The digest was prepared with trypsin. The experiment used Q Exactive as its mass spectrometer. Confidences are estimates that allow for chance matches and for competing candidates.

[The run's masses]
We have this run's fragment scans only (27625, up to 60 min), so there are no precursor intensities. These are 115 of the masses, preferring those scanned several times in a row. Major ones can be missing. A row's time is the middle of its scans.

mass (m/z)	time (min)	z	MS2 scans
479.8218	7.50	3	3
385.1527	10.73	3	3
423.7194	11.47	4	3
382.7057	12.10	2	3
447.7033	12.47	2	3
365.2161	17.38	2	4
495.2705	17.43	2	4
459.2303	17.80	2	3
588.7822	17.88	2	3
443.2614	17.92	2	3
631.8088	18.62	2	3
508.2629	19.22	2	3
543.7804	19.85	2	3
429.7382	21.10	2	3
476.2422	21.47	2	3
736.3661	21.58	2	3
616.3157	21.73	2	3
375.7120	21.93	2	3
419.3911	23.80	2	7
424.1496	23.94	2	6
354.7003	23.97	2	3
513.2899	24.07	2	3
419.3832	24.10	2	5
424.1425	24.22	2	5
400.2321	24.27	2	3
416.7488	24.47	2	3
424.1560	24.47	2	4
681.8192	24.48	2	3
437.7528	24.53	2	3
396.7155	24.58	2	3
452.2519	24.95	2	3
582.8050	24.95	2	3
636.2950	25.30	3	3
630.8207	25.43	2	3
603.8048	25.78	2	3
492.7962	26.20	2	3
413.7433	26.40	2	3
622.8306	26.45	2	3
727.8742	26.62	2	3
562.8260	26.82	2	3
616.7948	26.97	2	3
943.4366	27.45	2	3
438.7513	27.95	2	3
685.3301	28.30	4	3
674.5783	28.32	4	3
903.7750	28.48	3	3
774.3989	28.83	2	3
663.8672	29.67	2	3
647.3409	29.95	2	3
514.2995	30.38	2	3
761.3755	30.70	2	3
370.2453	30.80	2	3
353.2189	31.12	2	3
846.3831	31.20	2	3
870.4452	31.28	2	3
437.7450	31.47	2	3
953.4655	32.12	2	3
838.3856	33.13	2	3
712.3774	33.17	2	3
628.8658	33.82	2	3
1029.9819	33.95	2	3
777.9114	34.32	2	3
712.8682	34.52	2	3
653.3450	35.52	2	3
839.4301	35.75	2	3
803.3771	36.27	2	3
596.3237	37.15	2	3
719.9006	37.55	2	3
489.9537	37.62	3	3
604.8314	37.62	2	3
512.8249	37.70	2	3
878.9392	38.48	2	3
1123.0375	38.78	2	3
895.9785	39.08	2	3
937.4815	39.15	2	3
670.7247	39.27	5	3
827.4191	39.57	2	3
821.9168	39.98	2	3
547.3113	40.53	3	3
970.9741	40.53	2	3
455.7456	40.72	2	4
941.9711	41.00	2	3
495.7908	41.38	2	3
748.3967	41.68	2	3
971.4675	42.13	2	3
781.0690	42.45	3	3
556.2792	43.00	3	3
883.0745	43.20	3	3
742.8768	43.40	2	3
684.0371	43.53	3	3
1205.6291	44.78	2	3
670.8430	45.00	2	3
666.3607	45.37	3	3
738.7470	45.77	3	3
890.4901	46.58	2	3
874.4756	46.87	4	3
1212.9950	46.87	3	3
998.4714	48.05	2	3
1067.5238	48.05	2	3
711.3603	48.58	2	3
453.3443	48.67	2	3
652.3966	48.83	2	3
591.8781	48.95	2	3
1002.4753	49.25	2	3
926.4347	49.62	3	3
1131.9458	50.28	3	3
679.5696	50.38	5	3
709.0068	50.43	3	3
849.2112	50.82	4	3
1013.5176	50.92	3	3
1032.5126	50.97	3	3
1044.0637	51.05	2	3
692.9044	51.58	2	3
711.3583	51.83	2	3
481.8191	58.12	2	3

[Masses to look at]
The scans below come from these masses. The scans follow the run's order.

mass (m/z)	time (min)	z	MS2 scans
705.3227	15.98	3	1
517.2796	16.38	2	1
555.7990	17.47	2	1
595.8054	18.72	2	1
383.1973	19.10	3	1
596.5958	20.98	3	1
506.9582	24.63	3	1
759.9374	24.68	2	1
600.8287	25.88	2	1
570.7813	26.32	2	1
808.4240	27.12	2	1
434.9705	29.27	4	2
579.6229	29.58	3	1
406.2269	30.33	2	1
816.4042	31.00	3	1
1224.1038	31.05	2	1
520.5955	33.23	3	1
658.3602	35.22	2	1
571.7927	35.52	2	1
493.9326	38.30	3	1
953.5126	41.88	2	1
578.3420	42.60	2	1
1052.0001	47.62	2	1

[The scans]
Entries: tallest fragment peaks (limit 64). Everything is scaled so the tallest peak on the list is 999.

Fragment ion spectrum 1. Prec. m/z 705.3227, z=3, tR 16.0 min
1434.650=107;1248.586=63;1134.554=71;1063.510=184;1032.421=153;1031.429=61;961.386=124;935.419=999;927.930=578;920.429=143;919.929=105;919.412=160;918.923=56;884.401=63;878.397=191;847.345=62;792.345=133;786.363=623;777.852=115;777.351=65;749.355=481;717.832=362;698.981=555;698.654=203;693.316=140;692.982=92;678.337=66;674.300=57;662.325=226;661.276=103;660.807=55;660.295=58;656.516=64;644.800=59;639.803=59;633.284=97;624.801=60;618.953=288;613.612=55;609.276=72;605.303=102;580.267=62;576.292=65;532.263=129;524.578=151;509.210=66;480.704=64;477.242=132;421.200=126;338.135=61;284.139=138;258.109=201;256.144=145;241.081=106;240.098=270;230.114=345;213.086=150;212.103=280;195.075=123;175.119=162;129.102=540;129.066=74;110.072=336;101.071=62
Interpreted peaks: none made
Proposed peptide: no reliable match

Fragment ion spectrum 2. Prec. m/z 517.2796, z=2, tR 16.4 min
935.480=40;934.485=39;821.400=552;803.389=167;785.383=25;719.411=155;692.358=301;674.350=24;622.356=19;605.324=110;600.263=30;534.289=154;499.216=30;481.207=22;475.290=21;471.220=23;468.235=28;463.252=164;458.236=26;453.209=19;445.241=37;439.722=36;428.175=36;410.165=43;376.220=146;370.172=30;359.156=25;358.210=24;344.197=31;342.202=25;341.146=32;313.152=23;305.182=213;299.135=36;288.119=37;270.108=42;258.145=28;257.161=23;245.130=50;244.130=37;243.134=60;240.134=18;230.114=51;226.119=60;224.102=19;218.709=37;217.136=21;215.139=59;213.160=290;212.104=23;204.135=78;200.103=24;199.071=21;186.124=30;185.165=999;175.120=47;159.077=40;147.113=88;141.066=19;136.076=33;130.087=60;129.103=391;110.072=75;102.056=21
Interpreted peaks: immonium E = 102.056; y1-H2O = 129.103; y1-NH3 = 130.087; internal SA-H2O = 141.066; y1 = 147.113; internal SA = 159.077; a2 = 185.165; y2-H2O = 186.124; y2 = 204.135; internal SAA-H2O = 212.104; b2 = 213.160; internal IE-CO = 215.139; internal SAA = 230.114; internal IE = 243.134; internal ESA-H2O = 270.108; internal ESA = 288.119; y3 = 305.182; b3 = 342.202; y4-H2O = 358.210; internal ESAA = 359.156; y4 = 376.220; y5-H2O = 445.241; y5 = 463.252; y6 = 534.289; y7 = 605.324; y8-H2O = 674.350; y8 = 692.358; y9-H2O = 803.389; y9 = 821.400; y10 = 934.485; y10 M+1 = 935.480
Proposed peptide: VIESAASATGK
Reliability: 99%
Alternative assignments: none

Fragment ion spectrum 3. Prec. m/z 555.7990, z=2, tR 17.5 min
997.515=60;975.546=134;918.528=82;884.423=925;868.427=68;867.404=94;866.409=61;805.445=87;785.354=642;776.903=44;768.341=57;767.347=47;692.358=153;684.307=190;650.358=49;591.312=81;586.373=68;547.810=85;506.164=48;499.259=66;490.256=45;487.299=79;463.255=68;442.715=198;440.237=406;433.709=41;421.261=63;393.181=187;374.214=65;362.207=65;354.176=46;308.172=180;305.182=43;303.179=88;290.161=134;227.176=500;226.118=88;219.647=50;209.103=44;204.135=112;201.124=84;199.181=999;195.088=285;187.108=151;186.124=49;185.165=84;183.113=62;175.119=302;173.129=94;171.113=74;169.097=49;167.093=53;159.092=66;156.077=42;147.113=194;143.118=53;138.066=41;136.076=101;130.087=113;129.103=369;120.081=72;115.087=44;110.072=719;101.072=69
Interpreted peaks: immonium Q = 101.072; immonium H = 110.072; internal VT-CO = 173.129; y1 = 175.119; internal VT-H2O = 183.113; a2 = 199.181; internal VT = 201.124; b2 = 227.176; y2 = 303.179; y6(2+) = 393.181; y7-H2O(2+) = 433.709; y3 = 440.237; y7(2+) = 442.715; y8-H2O(2+) = 490.256; y8(2+) = 499.259; y5 = 684.307; y6-H2O = 767.347; y6 = 785.354; y7-H2O = 866.409; y7-NH3 = 867.404; y7 = 884.423; y8 = 997.515
Proposed peptide: LIVTEDHQR
Reliability: 99%
Alternative assignments: none

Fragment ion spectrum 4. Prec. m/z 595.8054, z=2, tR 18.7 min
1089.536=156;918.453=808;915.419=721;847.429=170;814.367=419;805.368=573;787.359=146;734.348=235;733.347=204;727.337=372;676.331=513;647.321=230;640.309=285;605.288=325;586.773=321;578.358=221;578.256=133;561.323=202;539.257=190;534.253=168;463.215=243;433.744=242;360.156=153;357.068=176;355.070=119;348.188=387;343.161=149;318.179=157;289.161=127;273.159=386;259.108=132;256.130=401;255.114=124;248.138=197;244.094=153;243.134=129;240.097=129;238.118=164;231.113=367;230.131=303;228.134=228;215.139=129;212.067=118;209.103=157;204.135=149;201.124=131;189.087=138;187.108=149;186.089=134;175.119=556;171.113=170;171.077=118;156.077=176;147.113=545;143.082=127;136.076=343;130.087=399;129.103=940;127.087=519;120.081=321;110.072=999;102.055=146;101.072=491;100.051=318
Interpreted peaks: none made
Proposed peptide: unknown

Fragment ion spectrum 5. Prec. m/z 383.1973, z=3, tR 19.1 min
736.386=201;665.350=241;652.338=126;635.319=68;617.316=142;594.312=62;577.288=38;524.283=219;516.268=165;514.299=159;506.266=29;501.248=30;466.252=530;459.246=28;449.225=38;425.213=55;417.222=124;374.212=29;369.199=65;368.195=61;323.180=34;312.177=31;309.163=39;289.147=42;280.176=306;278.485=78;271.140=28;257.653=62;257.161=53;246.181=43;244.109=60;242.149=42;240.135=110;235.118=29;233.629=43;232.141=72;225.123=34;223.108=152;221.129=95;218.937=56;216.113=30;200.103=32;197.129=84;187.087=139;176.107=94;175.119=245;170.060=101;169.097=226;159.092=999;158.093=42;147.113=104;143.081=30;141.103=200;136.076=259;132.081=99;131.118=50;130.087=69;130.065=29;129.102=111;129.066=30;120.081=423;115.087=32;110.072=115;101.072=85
Interpreted peaks: a2 = 101.072; immonium H = 110.072; b2 = 129.066; y1-NH3 = 158.093; immonium W = 159.092; y1 = 175.119; y2 = 232.141; y4(2+) = 233.629; internal PAA = 240.135; internal AAQ = 271.140; y8(3+) = 278.485; y5-NH3(2+) = 289.147; internal PAAQ = 368.195; y3 = 369.199; y8(2+) = 417.222; y4-NH3 = 449.225; y4 = 466.252; y5-NH3 = 577.288; y5 = 594.312; y6 = 665.350; y7 = 736.386
Proposed peptide: AGWPAAQPHGR
Reliability: 99%
Alternative assignments: none

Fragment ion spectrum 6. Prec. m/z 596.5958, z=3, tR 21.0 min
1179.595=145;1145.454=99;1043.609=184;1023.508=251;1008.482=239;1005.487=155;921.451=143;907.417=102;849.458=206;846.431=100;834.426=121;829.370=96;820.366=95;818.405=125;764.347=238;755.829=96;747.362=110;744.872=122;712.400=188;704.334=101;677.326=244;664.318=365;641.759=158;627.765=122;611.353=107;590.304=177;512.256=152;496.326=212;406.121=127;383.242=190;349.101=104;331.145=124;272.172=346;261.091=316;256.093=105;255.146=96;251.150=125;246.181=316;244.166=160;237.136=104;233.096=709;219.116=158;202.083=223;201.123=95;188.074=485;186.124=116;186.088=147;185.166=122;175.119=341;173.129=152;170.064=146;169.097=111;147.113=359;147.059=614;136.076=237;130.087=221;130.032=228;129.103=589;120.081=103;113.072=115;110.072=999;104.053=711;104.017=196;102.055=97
Interpreted peaks: immonium E = 102.055; immonium M = 104.053; immonium H = 110.072; y1-H2O = 129.103; y1-NH3 = 130.087; y1 = 147.113; a2 = 233.096; internal HV = 237.136; y2 = 246.181; internal LH = 251.150; b2 = 261.091; internal C(+71.04)GV = 331.145; internal C(+71.04)C(+71.04) = 349.101; y3 = 383.242; internal C(+71.04)C(+71.04)G = 406.121; y4 = 496.326; y8(2+) = 512.256; y10(2+) = 590.304; y5 = 611.353; y11(2+) = 677.326; y6 = 712.400; y12-NH3(2+) = 755.829; y12(2+) = 764.347; y7 = 849.458; y8-H2O = 1005.487; y8 = 1023.508; y10 = 1179.595
Proposed peptide: MEC(+71.04)C(+71.04)GVC(+71.04)HTDLHVK
Reliability: 99%
Alternative assignments: none

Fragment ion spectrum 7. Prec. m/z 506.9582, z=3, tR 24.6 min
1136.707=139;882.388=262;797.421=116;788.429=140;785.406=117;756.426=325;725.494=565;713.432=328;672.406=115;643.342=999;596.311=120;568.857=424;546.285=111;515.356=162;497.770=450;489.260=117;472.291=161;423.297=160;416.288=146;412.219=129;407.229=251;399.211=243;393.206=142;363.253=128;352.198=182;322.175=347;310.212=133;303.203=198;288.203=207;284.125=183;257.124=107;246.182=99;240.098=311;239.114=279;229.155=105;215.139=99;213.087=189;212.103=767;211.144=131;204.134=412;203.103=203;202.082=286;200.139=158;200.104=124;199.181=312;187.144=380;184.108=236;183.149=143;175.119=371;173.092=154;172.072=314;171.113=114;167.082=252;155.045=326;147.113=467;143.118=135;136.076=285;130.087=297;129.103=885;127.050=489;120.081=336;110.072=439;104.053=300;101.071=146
Interpreted peaks: y1-H2O = 129.103; y1-NH3 = 130.087; y1 = 147.113; b2-NH3 = 155.045; b2 = 172.072; y2 = 204.134; internal PDA = 284.125; y3 = 303.203; internal PIV = 310.212; y7(2+) = 363.253; internal PDAK = 412.219; y4 = 416.288; internal PIVL = 423.297; y5 = 515.356; y11(2+) = 568.857; y7 = 725.494; y11 = 1136.707
Proposed peptide: GNPNPDAKPIVLVGK
Reliability: 99%
Alternative assignments: none

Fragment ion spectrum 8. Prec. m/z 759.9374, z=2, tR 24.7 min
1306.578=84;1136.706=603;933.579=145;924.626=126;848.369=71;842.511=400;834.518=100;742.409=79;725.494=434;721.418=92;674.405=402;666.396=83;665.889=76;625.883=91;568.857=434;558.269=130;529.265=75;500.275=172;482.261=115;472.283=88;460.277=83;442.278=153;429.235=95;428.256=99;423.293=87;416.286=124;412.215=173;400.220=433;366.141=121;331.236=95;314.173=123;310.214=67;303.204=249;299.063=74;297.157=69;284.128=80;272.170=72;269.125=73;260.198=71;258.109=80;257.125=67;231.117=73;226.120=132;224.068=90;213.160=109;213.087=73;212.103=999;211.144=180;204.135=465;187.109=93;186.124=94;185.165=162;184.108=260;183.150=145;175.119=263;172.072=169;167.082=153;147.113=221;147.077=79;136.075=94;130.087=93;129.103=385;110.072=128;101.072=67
The same neutral mass as scan 7, in a different charge state and at about the same time. The peaks in common include that scan's b2, y1, y2, y3, y4, y7, y11 and y11(2+).
Interpreted peaks: y1-H2O = 129.103; y1-NH3 = 130.087; y1 = 147.113; b2 = 172.072; y2-H2O = 186.124; y2-NH3 = 187.109; y2 = 204.135; b3 = 269.125; y3 = 303.204; internal PIV = 310.214; b4-NH3 = 366.141; y4 = 416.286; y11(2+) = 568.857; y12(2+) = 625.883; y13-NH3(2+) = 665.889; y13-NH3(2+) M+1 = 666.396; y13(2+) = 674.405; y7 = 725.494; y9 = 924.626; y11 = 1136.706
Proposed peptide: GNPNPDAKPIVLVGK
Reliability: 99%
Alternative assignments: none

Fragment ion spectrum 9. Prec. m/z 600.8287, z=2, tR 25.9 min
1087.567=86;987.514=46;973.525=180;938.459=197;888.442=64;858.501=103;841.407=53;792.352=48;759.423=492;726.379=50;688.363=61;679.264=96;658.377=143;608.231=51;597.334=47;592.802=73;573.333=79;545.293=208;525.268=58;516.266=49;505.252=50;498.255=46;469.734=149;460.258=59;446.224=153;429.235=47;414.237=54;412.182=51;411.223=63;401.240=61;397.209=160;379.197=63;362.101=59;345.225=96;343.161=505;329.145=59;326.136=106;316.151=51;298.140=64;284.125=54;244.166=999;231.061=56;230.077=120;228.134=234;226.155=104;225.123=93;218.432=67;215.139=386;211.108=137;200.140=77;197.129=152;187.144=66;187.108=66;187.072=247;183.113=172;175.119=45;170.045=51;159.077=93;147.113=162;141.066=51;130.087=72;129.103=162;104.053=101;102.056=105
Interpreted peaks: y1-H2O = 129.103; y1-NH3 = 130.087; y1 = 147.113; internal VS = 187.108; internal TI-CO = 187.144; internal TI-H2O = 197.129; a2 = 200.140; b2-NH3 = 211.108; internal TI = 215.139; y2-H2O = 226.155; b2 = 228.134; internal ND = 230.077; y2 = 244.166; internal DVT-H2O = 298.140; internal DVT = 316.151; b3-NH3 = 326.136; internal NDV = 329.145; b3 = 343.161; internal TIVS = 401.240; internal DVTI = 429.235; y4 = 446.224; b5-H2O = 525.268; y5 = 545.293; y6 = 658.377; y7 = 759.423; y8 = 858.501; y9 = 973.525; y10 = 1087.567
Proposed peptide: LNDVTIVSDPK
Reliability: 99%
Alternative assignments: none

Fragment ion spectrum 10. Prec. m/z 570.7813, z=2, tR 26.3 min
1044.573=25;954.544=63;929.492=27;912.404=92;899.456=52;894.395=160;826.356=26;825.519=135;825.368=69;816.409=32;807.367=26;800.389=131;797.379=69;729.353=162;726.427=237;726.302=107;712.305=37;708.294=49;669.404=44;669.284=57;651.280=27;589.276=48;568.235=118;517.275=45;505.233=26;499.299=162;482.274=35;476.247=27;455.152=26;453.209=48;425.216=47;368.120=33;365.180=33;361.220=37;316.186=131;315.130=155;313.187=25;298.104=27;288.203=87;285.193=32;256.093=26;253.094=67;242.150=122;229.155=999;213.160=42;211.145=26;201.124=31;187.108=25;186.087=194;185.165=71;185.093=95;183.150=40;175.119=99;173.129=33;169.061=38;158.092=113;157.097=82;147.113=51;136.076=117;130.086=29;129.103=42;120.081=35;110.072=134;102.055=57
Interpreted peaks: immonium H = 110.072; a2 = 173.129; b2 = 201.124; y2-H2O = 211.145; y2 = 229.155; y3 = 316.186; internal DHD = 368.120; a4 = 425.216; b4 = 453.209; internal SDHD = 455.152; b10(2+) = 505.233; b5 = 568.235; b6 = 669.284; b7-H2O = 708.294; b7 = 726.302; a8 = 797.379; b8-H2O = 807.367; b8 = 825.368; b9-H2O = 894.395; b9 = 912.404
Proposed peptide: LSDHDTGVSPL
Reliability: 99%
Alternative assignments: none

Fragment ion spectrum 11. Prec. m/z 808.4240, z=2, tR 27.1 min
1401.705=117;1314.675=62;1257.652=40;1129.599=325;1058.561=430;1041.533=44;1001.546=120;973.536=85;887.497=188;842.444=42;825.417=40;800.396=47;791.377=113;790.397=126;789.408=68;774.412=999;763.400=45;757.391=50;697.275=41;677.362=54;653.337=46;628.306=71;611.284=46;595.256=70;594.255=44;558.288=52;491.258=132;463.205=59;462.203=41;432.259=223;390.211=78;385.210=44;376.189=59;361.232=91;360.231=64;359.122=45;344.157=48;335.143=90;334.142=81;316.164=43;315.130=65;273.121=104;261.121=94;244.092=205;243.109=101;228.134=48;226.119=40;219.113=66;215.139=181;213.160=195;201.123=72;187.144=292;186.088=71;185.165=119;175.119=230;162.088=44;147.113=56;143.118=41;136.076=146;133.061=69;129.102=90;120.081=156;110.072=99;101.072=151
Interpreted peaks: immonium Q = 101.072; y1 = 175.119; internal GQ = 186.088; a2 = 187.144; internal LS = 201.123; b2 = 215.139; internal NL = 228.134; internal AGN = 243.109; internal SGQ = 273.121; y3-NH3 = 316.164; internal SGQA = 344.157; internal PSVT = 385.210; y4 = 390.211; y5 = 491.258; b6 = 558.288; y7 = 677.362; y8-NH3 = 757.391; y8 = 774.412; b9-NH3 = 825.417; b9 = 842.444; y9 = 887.497; y10 = 1001.546; y11-NH3 = 1041.533; y11 = 1058.561; y12 = 1129.599; y13 = 1257.652; y14 = 1314.675; y15 = 1401.705
Proposed peptide: TLSGQAGNLPSVTGASR
Reliability: 99%
Alternative assignments: none

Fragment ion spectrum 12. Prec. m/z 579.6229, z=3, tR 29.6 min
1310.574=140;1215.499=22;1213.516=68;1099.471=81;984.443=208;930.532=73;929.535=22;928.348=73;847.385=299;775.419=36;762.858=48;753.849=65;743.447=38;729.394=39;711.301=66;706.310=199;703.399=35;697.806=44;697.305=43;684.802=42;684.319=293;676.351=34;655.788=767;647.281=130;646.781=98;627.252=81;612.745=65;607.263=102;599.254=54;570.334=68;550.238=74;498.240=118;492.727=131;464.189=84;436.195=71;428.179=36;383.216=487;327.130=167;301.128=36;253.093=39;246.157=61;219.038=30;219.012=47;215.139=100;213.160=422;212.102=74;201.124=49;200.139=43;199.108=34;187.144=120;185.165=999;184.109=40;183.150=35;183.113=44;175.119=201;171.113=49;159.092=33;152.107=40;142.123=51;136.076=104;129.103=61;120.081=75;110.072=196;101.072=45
Interpreted peaks: immonium H = 110.072; immonium Y = 136.076; immonium W = 159.092; internal TP-CO = 171.113; y1 = 175.119; internal PN-CO = 184.109; a2 = 185.165; internal LT-CO = 187.144; internal TP = 199.108; internal PN = 212.102; b2 = 213.160; internal LT = 215.139; y2 = 246.157; internal DH = 253.093; internal HY = 301.128; internal PND = 327.130; y3 = 383.216; internal TPND = 428.179; internal PNDH = 464.189; y7(2+) = 492.727; y4 = 498.240; y8(2+) = 550.238; y9(2+) = 607.263; internal PNDHY = 627.252; y10-H2O(2+) = 646.781; y10-NH3(2+) = 647.281; y10(2+) = 655.788; y5 = 684.319; y11-H2O(2+) = 697.305; y11-NH3(2+) = 697.806; y11(2+) = 706.310; y12-H2O(2+) = 753.849; y12(2+) = 762.858; y6 = 847.385; y7 = 984.443; y8 = 1099.471; y9 = 1213.516; y10 = 1310.574
Proposed peptide: LVLTPNDHYWDHAR
Reliability: 99%
Alternative assignments: none

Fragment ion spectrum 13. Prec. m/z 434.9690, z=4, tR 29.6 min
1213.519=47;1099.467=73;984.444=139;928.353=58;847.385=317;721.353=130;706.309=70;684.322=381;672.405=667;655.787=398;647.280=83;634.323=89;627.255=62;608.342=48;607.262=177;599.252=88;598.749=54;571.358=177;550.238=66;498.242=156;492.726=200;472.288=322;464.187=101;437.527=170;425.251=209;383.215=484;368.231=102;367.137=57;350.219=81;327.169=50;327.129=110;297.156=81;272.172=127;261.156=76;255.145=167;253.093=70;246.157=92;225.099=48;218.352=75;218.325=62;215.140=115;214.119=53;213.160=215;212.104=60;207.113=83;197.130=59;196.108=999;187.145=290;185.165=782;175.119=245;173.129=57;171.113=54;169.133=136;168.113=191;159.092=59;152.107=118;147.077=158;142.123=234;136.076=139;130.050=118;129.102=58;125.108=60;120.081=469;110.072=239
Same neutral mass as scan 12, at another charge and at about the same time. Shared peaks include that scan's y7, y7(2+), y8, y8(2+), y9, y9(2+), y10(2+) and y11(2+).
Interpreted peaks: immonium H = 110.072; immonium Y = 136.076; immonium W = 159.092; y1 = 175.119; a2 = 185.165; internal LT-CO = 187.145; internal LT-H2O = 197.130; internal PN = 212.104; b2 = 213.160; internal LT = 215.140; internal DH-CO = 225.099; y2 = 246.157; internal DH = 253.093; internal PND = 327.129; internal NDH = 367.137; y3 = 383.215; y10(3+) = 437.527; internal PNDH = 464.187; y7(2+) = 492.726; y4 = 498.242; y8(2+) = 550.238; y9-NH3(2+) = 598.749; y9(2+) = 607.262; internal PNDHY = 627.255; y10-NH3(2+) = 647.280; y10(2+) = 655.787; y5 = 684.322; y11(2+) = 706.309; y6 = 847.385; y7 = 984.444; y8 = 1099.467; y9 = 1213.519
Proposed peptide: LVLTPNDHYWDHAR
Reliability: 99%
Alternative assignments: none

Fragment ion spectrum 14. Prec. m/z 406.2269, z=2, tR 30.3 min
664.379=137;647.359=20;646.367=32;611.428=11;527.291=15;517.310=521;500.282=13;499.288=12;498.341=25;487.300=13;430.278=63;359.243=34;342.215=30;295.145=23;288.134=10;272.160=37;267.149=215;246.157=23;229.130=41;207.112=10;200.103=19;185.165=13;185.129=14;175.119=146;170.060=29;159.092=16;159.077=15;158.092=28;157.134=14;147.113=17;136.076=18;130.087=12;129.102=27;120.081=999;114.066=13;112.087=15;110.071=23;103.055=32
Interpreted peaks: immonium R-NH3 = 112.087; immonium F = 120.081; internal AL-CO = 157.134; y1-NH3 = 158.092; internal SA = 159.077; y1 = 175.119; internal AL = 185.129; y2-NH3 = 229.130; y2 = 246.157; a2 = 267.149; internal SAL = 272.160; b2 = 295.145; y3-NH3 = 342.215; y3 = 359.243; y4 = 430.278; y5-NH3 = 500.282; y5 = 517.310; y6-H2O = 646.367; y6 = 664.379
Proposed peptide: FFSALAR
Reliability: 99%
Alternative assignments: none

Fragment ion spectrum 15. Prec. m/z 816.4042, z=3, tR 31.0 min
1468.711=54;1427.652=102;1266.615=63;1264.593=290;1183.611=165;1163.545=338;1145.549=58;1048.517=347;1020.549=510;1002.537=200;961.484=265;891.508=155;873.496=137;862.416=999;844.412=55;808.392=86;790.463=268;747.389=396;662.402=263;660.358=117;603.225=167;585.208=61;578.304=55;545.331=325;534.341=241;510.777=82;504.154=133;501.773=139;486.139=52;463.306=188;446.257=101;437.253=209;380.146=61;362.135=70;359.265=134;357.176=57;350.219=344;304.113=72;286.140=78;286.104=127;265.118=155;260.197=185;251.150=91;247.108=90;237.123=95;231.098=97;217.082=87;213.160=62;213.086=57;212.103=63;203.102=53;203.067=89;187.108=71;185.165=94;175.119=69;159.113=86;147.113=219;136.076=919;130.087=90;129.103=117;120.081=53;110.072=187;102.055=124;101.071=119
Interpreted peaks: immonium Q = 101.071; immonium E = 102.055; immonium H = 110.072; y1-H2O = 129.103; y1-NH3 = 130.087; immonium Y = 136.076; y1 = 147.113; internal SV-CO = 159.113; a2 = 185.165; internal SV = 187.108; internal DS = 203.067; internal TE-CO = 203.102; internal TE-H2O = 213.086; b2 = 213.160; internal TD = 217.082; internal TE = 231.098; internal YT-CO = 237.123; internal YT-H2O = 247.108; internal IH = 251.150; y2 = 260.197; internal YT = 265.118; internal TDS-H2O = 286.104; internal GEV = 286.140; internal TDS = 304.113; b3 = 350.219; y3 = 359.265; internal YTD-H2O = 362.135; internal YTD = 380.146; b8-H2O(2+) = 437.253; b8(2+) = 446.257; b4 = 463.306; b9-H2O(2+) = 501.773; b9(2+) = 510.777; b5 = 534.341; y5 = 545.331; y6 = 660.358; b6 = 662.402; y7 = 747.389; b7 = 790.463; y8-H2O = 844.412; y8 = 862.416; b8-H2O = 873.496; b8 = 891.508; y9 = 961.484; b9-H2O = 1002.537; b9 = 1020.549; y10 = 1048.517; y11 = 1163.545; b10 = 1183.611; y12 = 1264.593; y13 = 1427.652; b13-H2O = 1468.711
Proposed peptide: VIHLAQQTEYTDSVDSDGEVIK
Reliability: 99%
Alternative assignments: none

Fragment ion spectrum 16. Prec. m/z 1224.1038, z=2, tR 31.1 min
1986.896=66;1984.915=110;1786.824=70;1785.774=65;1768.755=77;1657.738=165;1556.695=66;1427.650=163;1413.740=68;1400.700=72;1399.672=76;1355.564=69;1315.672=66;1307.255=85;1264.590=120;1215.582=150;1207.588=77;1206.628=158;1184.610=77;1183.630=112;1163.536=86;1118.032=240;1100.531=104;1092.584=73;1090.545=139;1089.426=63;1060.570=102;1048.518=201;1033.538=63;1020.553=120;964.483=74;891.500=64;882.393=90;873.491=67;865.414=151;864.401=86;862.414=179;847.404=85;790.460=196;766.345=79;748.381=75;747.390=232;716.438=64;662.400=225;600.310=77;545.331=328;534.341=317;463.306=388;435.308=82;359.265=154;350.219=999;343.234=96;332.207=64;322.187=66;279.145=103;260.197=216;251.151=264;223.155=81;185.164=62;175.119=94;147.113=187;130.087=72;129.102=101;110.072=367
The same neutral mass as scan 15, in a different charge state and at about the same time. The peaks in common include scan 15's y3, y5, y7, y8, y10, y11, y12 and y13.
Interpreted peaks: immonium H = 110.072; y1-H2O = 129.102; y1-NH3 = 130.087; y1 = 147.113; a2 = 185.164; internal IH-CO = 223.155; internal IH = 251.151; y2 = 260.197; internal HLA = 322.187; b3-H2O = 332.207; b3 = 350.219; y3 = 359.265; a4 = 435.308; b4 = 463.306; b5 = 534.341; y5 = 545.331; b6 = 662.400; y7 = 747.390; b7 = 790.460; y8 = 862.414; b8-H2O = 873.491; b8 = 891.500; b9 = 1020.553; y10 = 1048.518; y20(2+) = 1118.032; y11 = 1163.536; b10 = 1183.630; prec-NH3(2+) = 1215.582; y12 = 1264.590; b12 = 1399.672; y13 = 1427.650; y14 = 1556.695; y15 = 1657.738; y16-NH3 = 1768.755; y16 = 1785.774; y18 = 1984.915
Proposed peptide: VIHLAQQTEYTDSVDSDGEVIK
Reliability: 99%
Alternative assignments: none

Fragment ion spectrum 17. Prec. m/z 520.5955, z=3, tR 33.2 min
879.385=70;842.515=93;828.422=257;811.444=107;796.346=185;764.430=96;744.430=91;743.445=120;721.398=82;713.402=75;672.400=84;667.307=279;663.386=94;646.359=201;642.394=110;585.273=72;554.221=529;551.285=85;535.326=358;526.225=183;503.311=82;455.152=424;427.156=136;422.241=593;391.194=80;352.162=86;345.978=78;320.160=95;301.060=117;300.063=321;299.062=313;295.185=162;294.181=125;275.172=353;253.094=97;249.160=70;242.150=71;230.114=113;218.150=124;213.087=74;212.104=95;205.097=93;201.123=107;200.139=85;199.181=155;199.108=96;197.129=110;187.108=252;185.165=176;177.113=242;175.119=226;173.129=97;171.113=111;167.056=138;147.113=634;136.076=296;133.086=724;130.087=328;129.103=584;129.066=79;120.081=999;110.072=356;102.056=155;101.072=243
Interpreted peaks: immonium Q = 101.072; immonium E = 102.056; immonium H = 110.072; immonium F = 120.081; internal GA = 129.066; y1-H2O = 129.103; y1-NH3 = 130.087; y1 = 147.113; y2-H2O = 200.139; y2-NH3 = 201.123; internal FG = 205.097; internal TQ-H2O = 212.104; y2 = 218.150; internal TQ = 230.114; internal QI = 242.150; internal DH = 253.094; y3 = 275.172; internal DHV = 352.162; y4 = 422.241; a4 = 427.156; b4 = 455.152; a5 = 526.225; y5 = 535.326; b5 = 554.221; y6-NH3 = 646.359; y6 = 663.386; b6 = 667.307; y7 = 764.430; b7 = 796.346; b8-H2O = 879.385
Proposed peptide: SDDHVIETQIFGAK
Reliability: 99%
Alternative assignments: none

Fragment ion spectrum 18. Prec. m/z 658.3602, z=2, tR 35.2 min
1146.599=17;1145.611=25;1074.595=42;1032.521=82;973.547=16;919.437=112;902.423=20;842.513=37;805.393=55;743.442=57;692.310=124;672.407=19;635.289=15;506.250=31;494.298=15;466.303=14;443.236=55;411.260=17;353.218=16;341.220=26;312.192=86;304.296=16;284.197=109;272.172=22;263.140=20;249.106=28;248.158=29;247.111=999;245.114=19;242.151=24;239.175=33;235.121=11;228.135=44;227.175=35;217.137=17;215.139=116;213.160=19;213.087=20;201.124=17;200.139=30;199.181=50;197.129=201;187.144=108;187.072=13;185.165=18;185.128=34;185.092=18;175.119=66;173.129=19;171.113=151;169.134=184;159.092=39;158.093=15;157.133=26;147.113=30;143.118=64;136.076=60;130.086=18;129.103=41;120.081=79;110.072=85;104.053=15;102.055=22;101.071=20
Interpreted peaks: immonium E = 102.055; y1-H2O = 129.103; y1-NH3 = 130.086; a2 = 143.118; y1 = 147.113; b2 = 171.113; y2 = 248.158; b3 = 284.197; internal LLN = 341.220; b5-NH3 = 494.298; y4 = 506.250; y5 = 635.289; y6 = 692.310; y7 = 805.393; y8 = 919.437; y9 = 1032.521; y10 = 1145.611
Proposed peptide: VALLNIGEEETK
Reliability: 99%
Alternative assignments: none

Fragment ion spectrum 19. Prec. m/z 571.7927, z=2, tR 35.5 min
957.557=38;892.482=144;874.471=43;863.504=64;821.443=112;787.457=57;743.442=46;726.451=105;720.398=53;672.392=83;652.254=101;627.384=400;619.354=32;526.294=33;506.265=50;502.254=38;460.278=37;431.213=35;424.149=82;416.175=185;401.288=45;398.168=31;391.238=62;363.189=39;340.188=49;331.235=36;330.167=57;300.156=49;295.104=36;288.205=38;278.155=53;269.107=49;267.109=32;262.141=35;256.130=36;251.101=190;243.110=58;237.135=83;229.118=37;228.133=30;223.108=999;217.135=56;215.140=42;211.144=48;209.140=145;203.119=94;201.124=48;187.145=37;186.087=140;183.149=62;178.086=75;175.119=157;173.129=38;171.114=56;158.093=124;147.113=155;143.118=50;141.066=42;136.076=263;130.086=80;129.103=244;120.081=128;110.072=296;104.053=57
Interpreted peaks: immonium M = 104.053; y1-H2O = 129.103; y1-NH3 = 130.086; immonium Y = 136.076; y1 = 147.113; a2 = 223.108; b2 = 251.101; y2 = 278.155; internal TLD = 330.167; y3 = 391.238; internal TTLD = 431.213; y4 = 506.265; y5 = 619.354; y6 = 720.398; y7 = 821.443; y8-H2O = 874.471; y8 = 892.482
Proposed peptide: SYATTLDLMK
Reliability: 99%
Alternative assignments: none

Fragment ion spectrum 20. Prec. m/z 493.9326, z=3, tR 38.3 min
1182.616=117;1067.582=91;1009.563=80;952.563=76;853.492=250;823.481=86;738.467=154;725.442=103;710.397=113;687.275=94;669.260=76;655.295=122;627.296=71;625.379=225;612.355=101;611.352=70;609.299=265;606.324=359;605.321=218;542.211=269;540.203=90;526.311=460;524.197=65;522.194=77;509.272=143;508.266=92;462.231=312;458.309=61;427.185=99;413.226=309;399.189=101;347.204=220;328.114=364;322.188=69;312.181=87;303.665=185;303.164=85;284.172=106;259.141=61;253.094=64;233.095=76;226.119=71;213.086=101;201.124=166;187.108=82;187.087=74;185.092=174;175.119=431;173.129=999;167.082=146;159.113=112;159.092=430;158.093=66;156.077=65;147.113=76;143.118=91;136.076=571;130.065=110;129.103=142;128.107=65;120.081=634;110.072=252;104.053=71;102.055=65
Interpreted peaks: immonium H = 110.072; y1-NH3 = 158.093; a2 = 173.129; y1 = 175.119; b2 = 201.124; y2 = 312.181; internal PDD = 328.114; y3 = 413.226; internal PDDV = 427.185; y4 = 526.311; internal PDDVD = 542.211; y5 = 625.379; b6 = 627.296; internal PDDVDL = 655.295; y6 = 738.467; y7 = 853.492; y8 = 952.563; y10 = 1182.616
Proposed peptide: SLPDDVDLVITHR
Reliability: 99%
Alternative assignments: none

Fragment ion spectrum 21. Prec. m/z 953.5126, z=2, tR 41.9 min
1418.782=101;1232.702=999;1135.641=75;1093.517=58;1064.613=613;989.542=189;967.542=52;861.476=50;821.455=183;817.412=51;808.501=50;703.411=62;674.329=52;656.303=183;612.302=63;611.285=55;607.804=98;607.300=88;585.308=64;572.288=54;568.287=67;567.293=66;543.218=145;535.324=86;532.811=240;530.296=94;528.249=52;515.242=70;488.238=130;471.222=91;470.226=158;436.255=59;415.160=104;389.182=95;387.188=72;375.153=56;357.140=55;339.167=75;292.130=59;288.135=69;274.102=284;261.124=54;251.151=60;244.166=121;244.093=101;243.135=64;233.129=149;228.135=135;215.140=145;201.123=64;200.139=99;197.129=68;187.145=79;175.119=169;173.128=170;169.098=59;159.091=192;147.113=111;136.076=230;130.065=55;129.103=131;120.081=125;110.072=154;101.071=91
Interpreted peaks: immonium Q = 101.071; y1-H2O = 129.103; y1 = 147.113; immonium W = 159.091; internal PA = 169.098; internal IT-CO = 187.145; internal IT-H2O = 197.129; internal QV-CO = 200.139; internal IT = 215.140; internal QV = 228.135; internal EI = 243.135; y2 = 244.166; b3 = 274.102; internal TW = 288.135; b4 = 387.188; internal PPIQ = 436.255; b5-H2O = 470.226; b5 = 488.238; y5 = 530.296; y10(2+) = 532.811; internal PPIQV = 535.324; b6-H2O = 656.303; y10 = 1064.613; y11 = 1135.641; y12 = 1232.702; y13 = 1418.782
Proposed peptide: SGEITWPAPPIQVSAQPK
Reliability: 99%
Alternative assignments: none

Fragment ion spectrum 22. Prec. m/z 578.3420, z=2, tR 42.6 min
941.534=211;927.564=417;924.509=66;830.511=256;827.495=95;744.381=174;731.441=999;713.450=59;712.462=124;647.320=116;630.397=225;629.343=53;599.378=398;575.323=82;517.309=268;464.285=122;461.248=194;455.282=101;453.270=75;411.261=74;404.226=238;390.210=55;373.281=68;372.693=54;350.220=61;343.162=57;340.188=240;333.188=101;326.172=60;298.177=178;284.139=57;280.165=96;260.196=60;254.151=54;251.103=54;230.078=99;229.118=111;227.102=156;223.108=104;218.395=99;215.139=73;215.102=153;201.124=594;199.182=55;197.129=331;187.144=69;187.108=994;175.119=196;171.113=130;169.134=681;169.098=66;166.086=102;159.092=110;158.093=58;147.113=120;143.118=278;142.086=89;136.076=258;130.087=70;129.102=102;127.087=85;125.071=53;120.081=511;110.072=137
Interpreted peaks: y1-NH3 = 158.093; y1 = 175.119; a2 = 201.124; b2 = 229.118; a3 = 298.177; b3 = 326.172; y3 = 333.188; y4 = 404.226; internal LPVT = 411.261; y9-H2O(2+) = 455.282; y9(2+) = 464.285; y5 = 517.309; y6 = 630.397; y7 = 731.441; y8 = 830.511; y9 = 927.564
Proposed peptide: DLPVTLLAGTR
Reliability: 99%
Alternative assignments: none
Likely interfering peptide: DVNDLPELLK (2+, m/z 578.32): y1 = 147.113; b2 = 215.102; y2 = 260.196; y3 = 373.281; y5 = 599.378; y6 = 712.462; y8 = 941.534

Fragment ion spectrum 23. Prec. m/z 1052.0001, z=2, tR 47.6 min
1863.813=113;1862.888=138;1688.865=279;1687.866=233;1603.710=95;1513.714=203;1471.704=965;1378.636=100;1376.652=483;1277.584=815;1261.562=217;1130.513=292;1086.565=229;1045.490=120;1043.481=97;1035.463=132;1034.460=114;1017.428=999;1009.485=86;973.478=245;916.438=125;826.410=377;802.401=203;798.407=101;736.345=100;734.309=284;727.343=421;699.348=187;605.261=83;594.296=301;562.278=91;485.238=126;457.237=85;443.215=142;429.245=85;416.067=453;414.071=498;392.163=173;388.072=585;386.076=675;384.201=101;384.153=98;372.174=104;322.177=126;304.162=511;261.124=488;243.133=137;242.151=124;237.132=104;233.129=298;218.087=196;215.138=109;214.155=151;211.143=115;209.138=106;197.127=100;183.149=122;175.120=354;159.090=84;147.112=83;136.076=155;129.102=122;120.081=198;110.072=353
Interpreted peaks: immonium H = 110.072; immonium F = 120.081; immonium W = 159.090; y1 = 175.120; internal IP-CO = 183.149; internal IP = 211.143; a2 = 215.138; b2 = 243.133; y2 = 304.162; b3 = 372.174; internal FHV = 384.201; b4 = 443.215; a6 = 699.348; b6 = 727.343; y5 = 734.309; b7 = 826.410; b8 = 973.478; y8 = 1017.428; prec-NH3(2+) = 1043.481; b9 = 1086.565; y9 = 1130.513; y10 = 1277.584; y11 = 1376.652; y12 = 1513.714
Proposed peptide: LEEAFHVFIPADEWDER
Reliability: 99%
Alternative assignments: none

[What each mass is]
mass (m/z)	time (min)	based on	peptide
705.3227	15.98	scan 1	unassigned
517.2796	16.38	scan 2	VIESAASATGK
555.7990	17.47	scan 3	LIVTEDHQR
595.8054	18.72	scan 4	unassigned
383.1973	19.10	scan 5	AGWPAAQPHGR
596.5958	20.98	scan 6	MEC(+71.04)C(+71.04)GVC(+71.04)HTDLHVK
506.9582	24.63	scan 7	GNPNPDAKPIVLVGK
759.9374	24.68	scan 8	GNPNPDAKPIVLVGK
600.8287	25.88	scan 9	LNDVTIVSDPK
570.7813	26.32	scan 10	LSDHDTGVSPL
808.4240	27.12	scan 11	TLSGQAGNLPSVTGASR
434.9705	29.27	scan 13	LVLTPNDHYWDHAR
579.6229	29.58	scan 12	LVLTPNDHYWDHAR
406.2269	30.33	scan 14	FFSALAR
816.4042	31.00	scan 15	VIHLAQQTEYTDSVDSDGEVIK
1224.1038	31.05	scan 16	VIHLAQQTEYTDSVDSDGEVIK
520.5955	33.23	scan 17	SDDHVIETQIFGAK
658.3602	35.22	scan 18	VALLNIGEEETK
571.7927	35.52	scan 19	SYATTLDLMK
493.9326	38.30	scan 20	SLPDDVDLVITHR
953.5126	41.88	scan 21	SGEITWPAPPIQVSAQPK
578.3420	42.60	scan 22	DLPVTLLAGTR
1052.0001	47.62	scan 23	LEEAFHVFIPADEWDER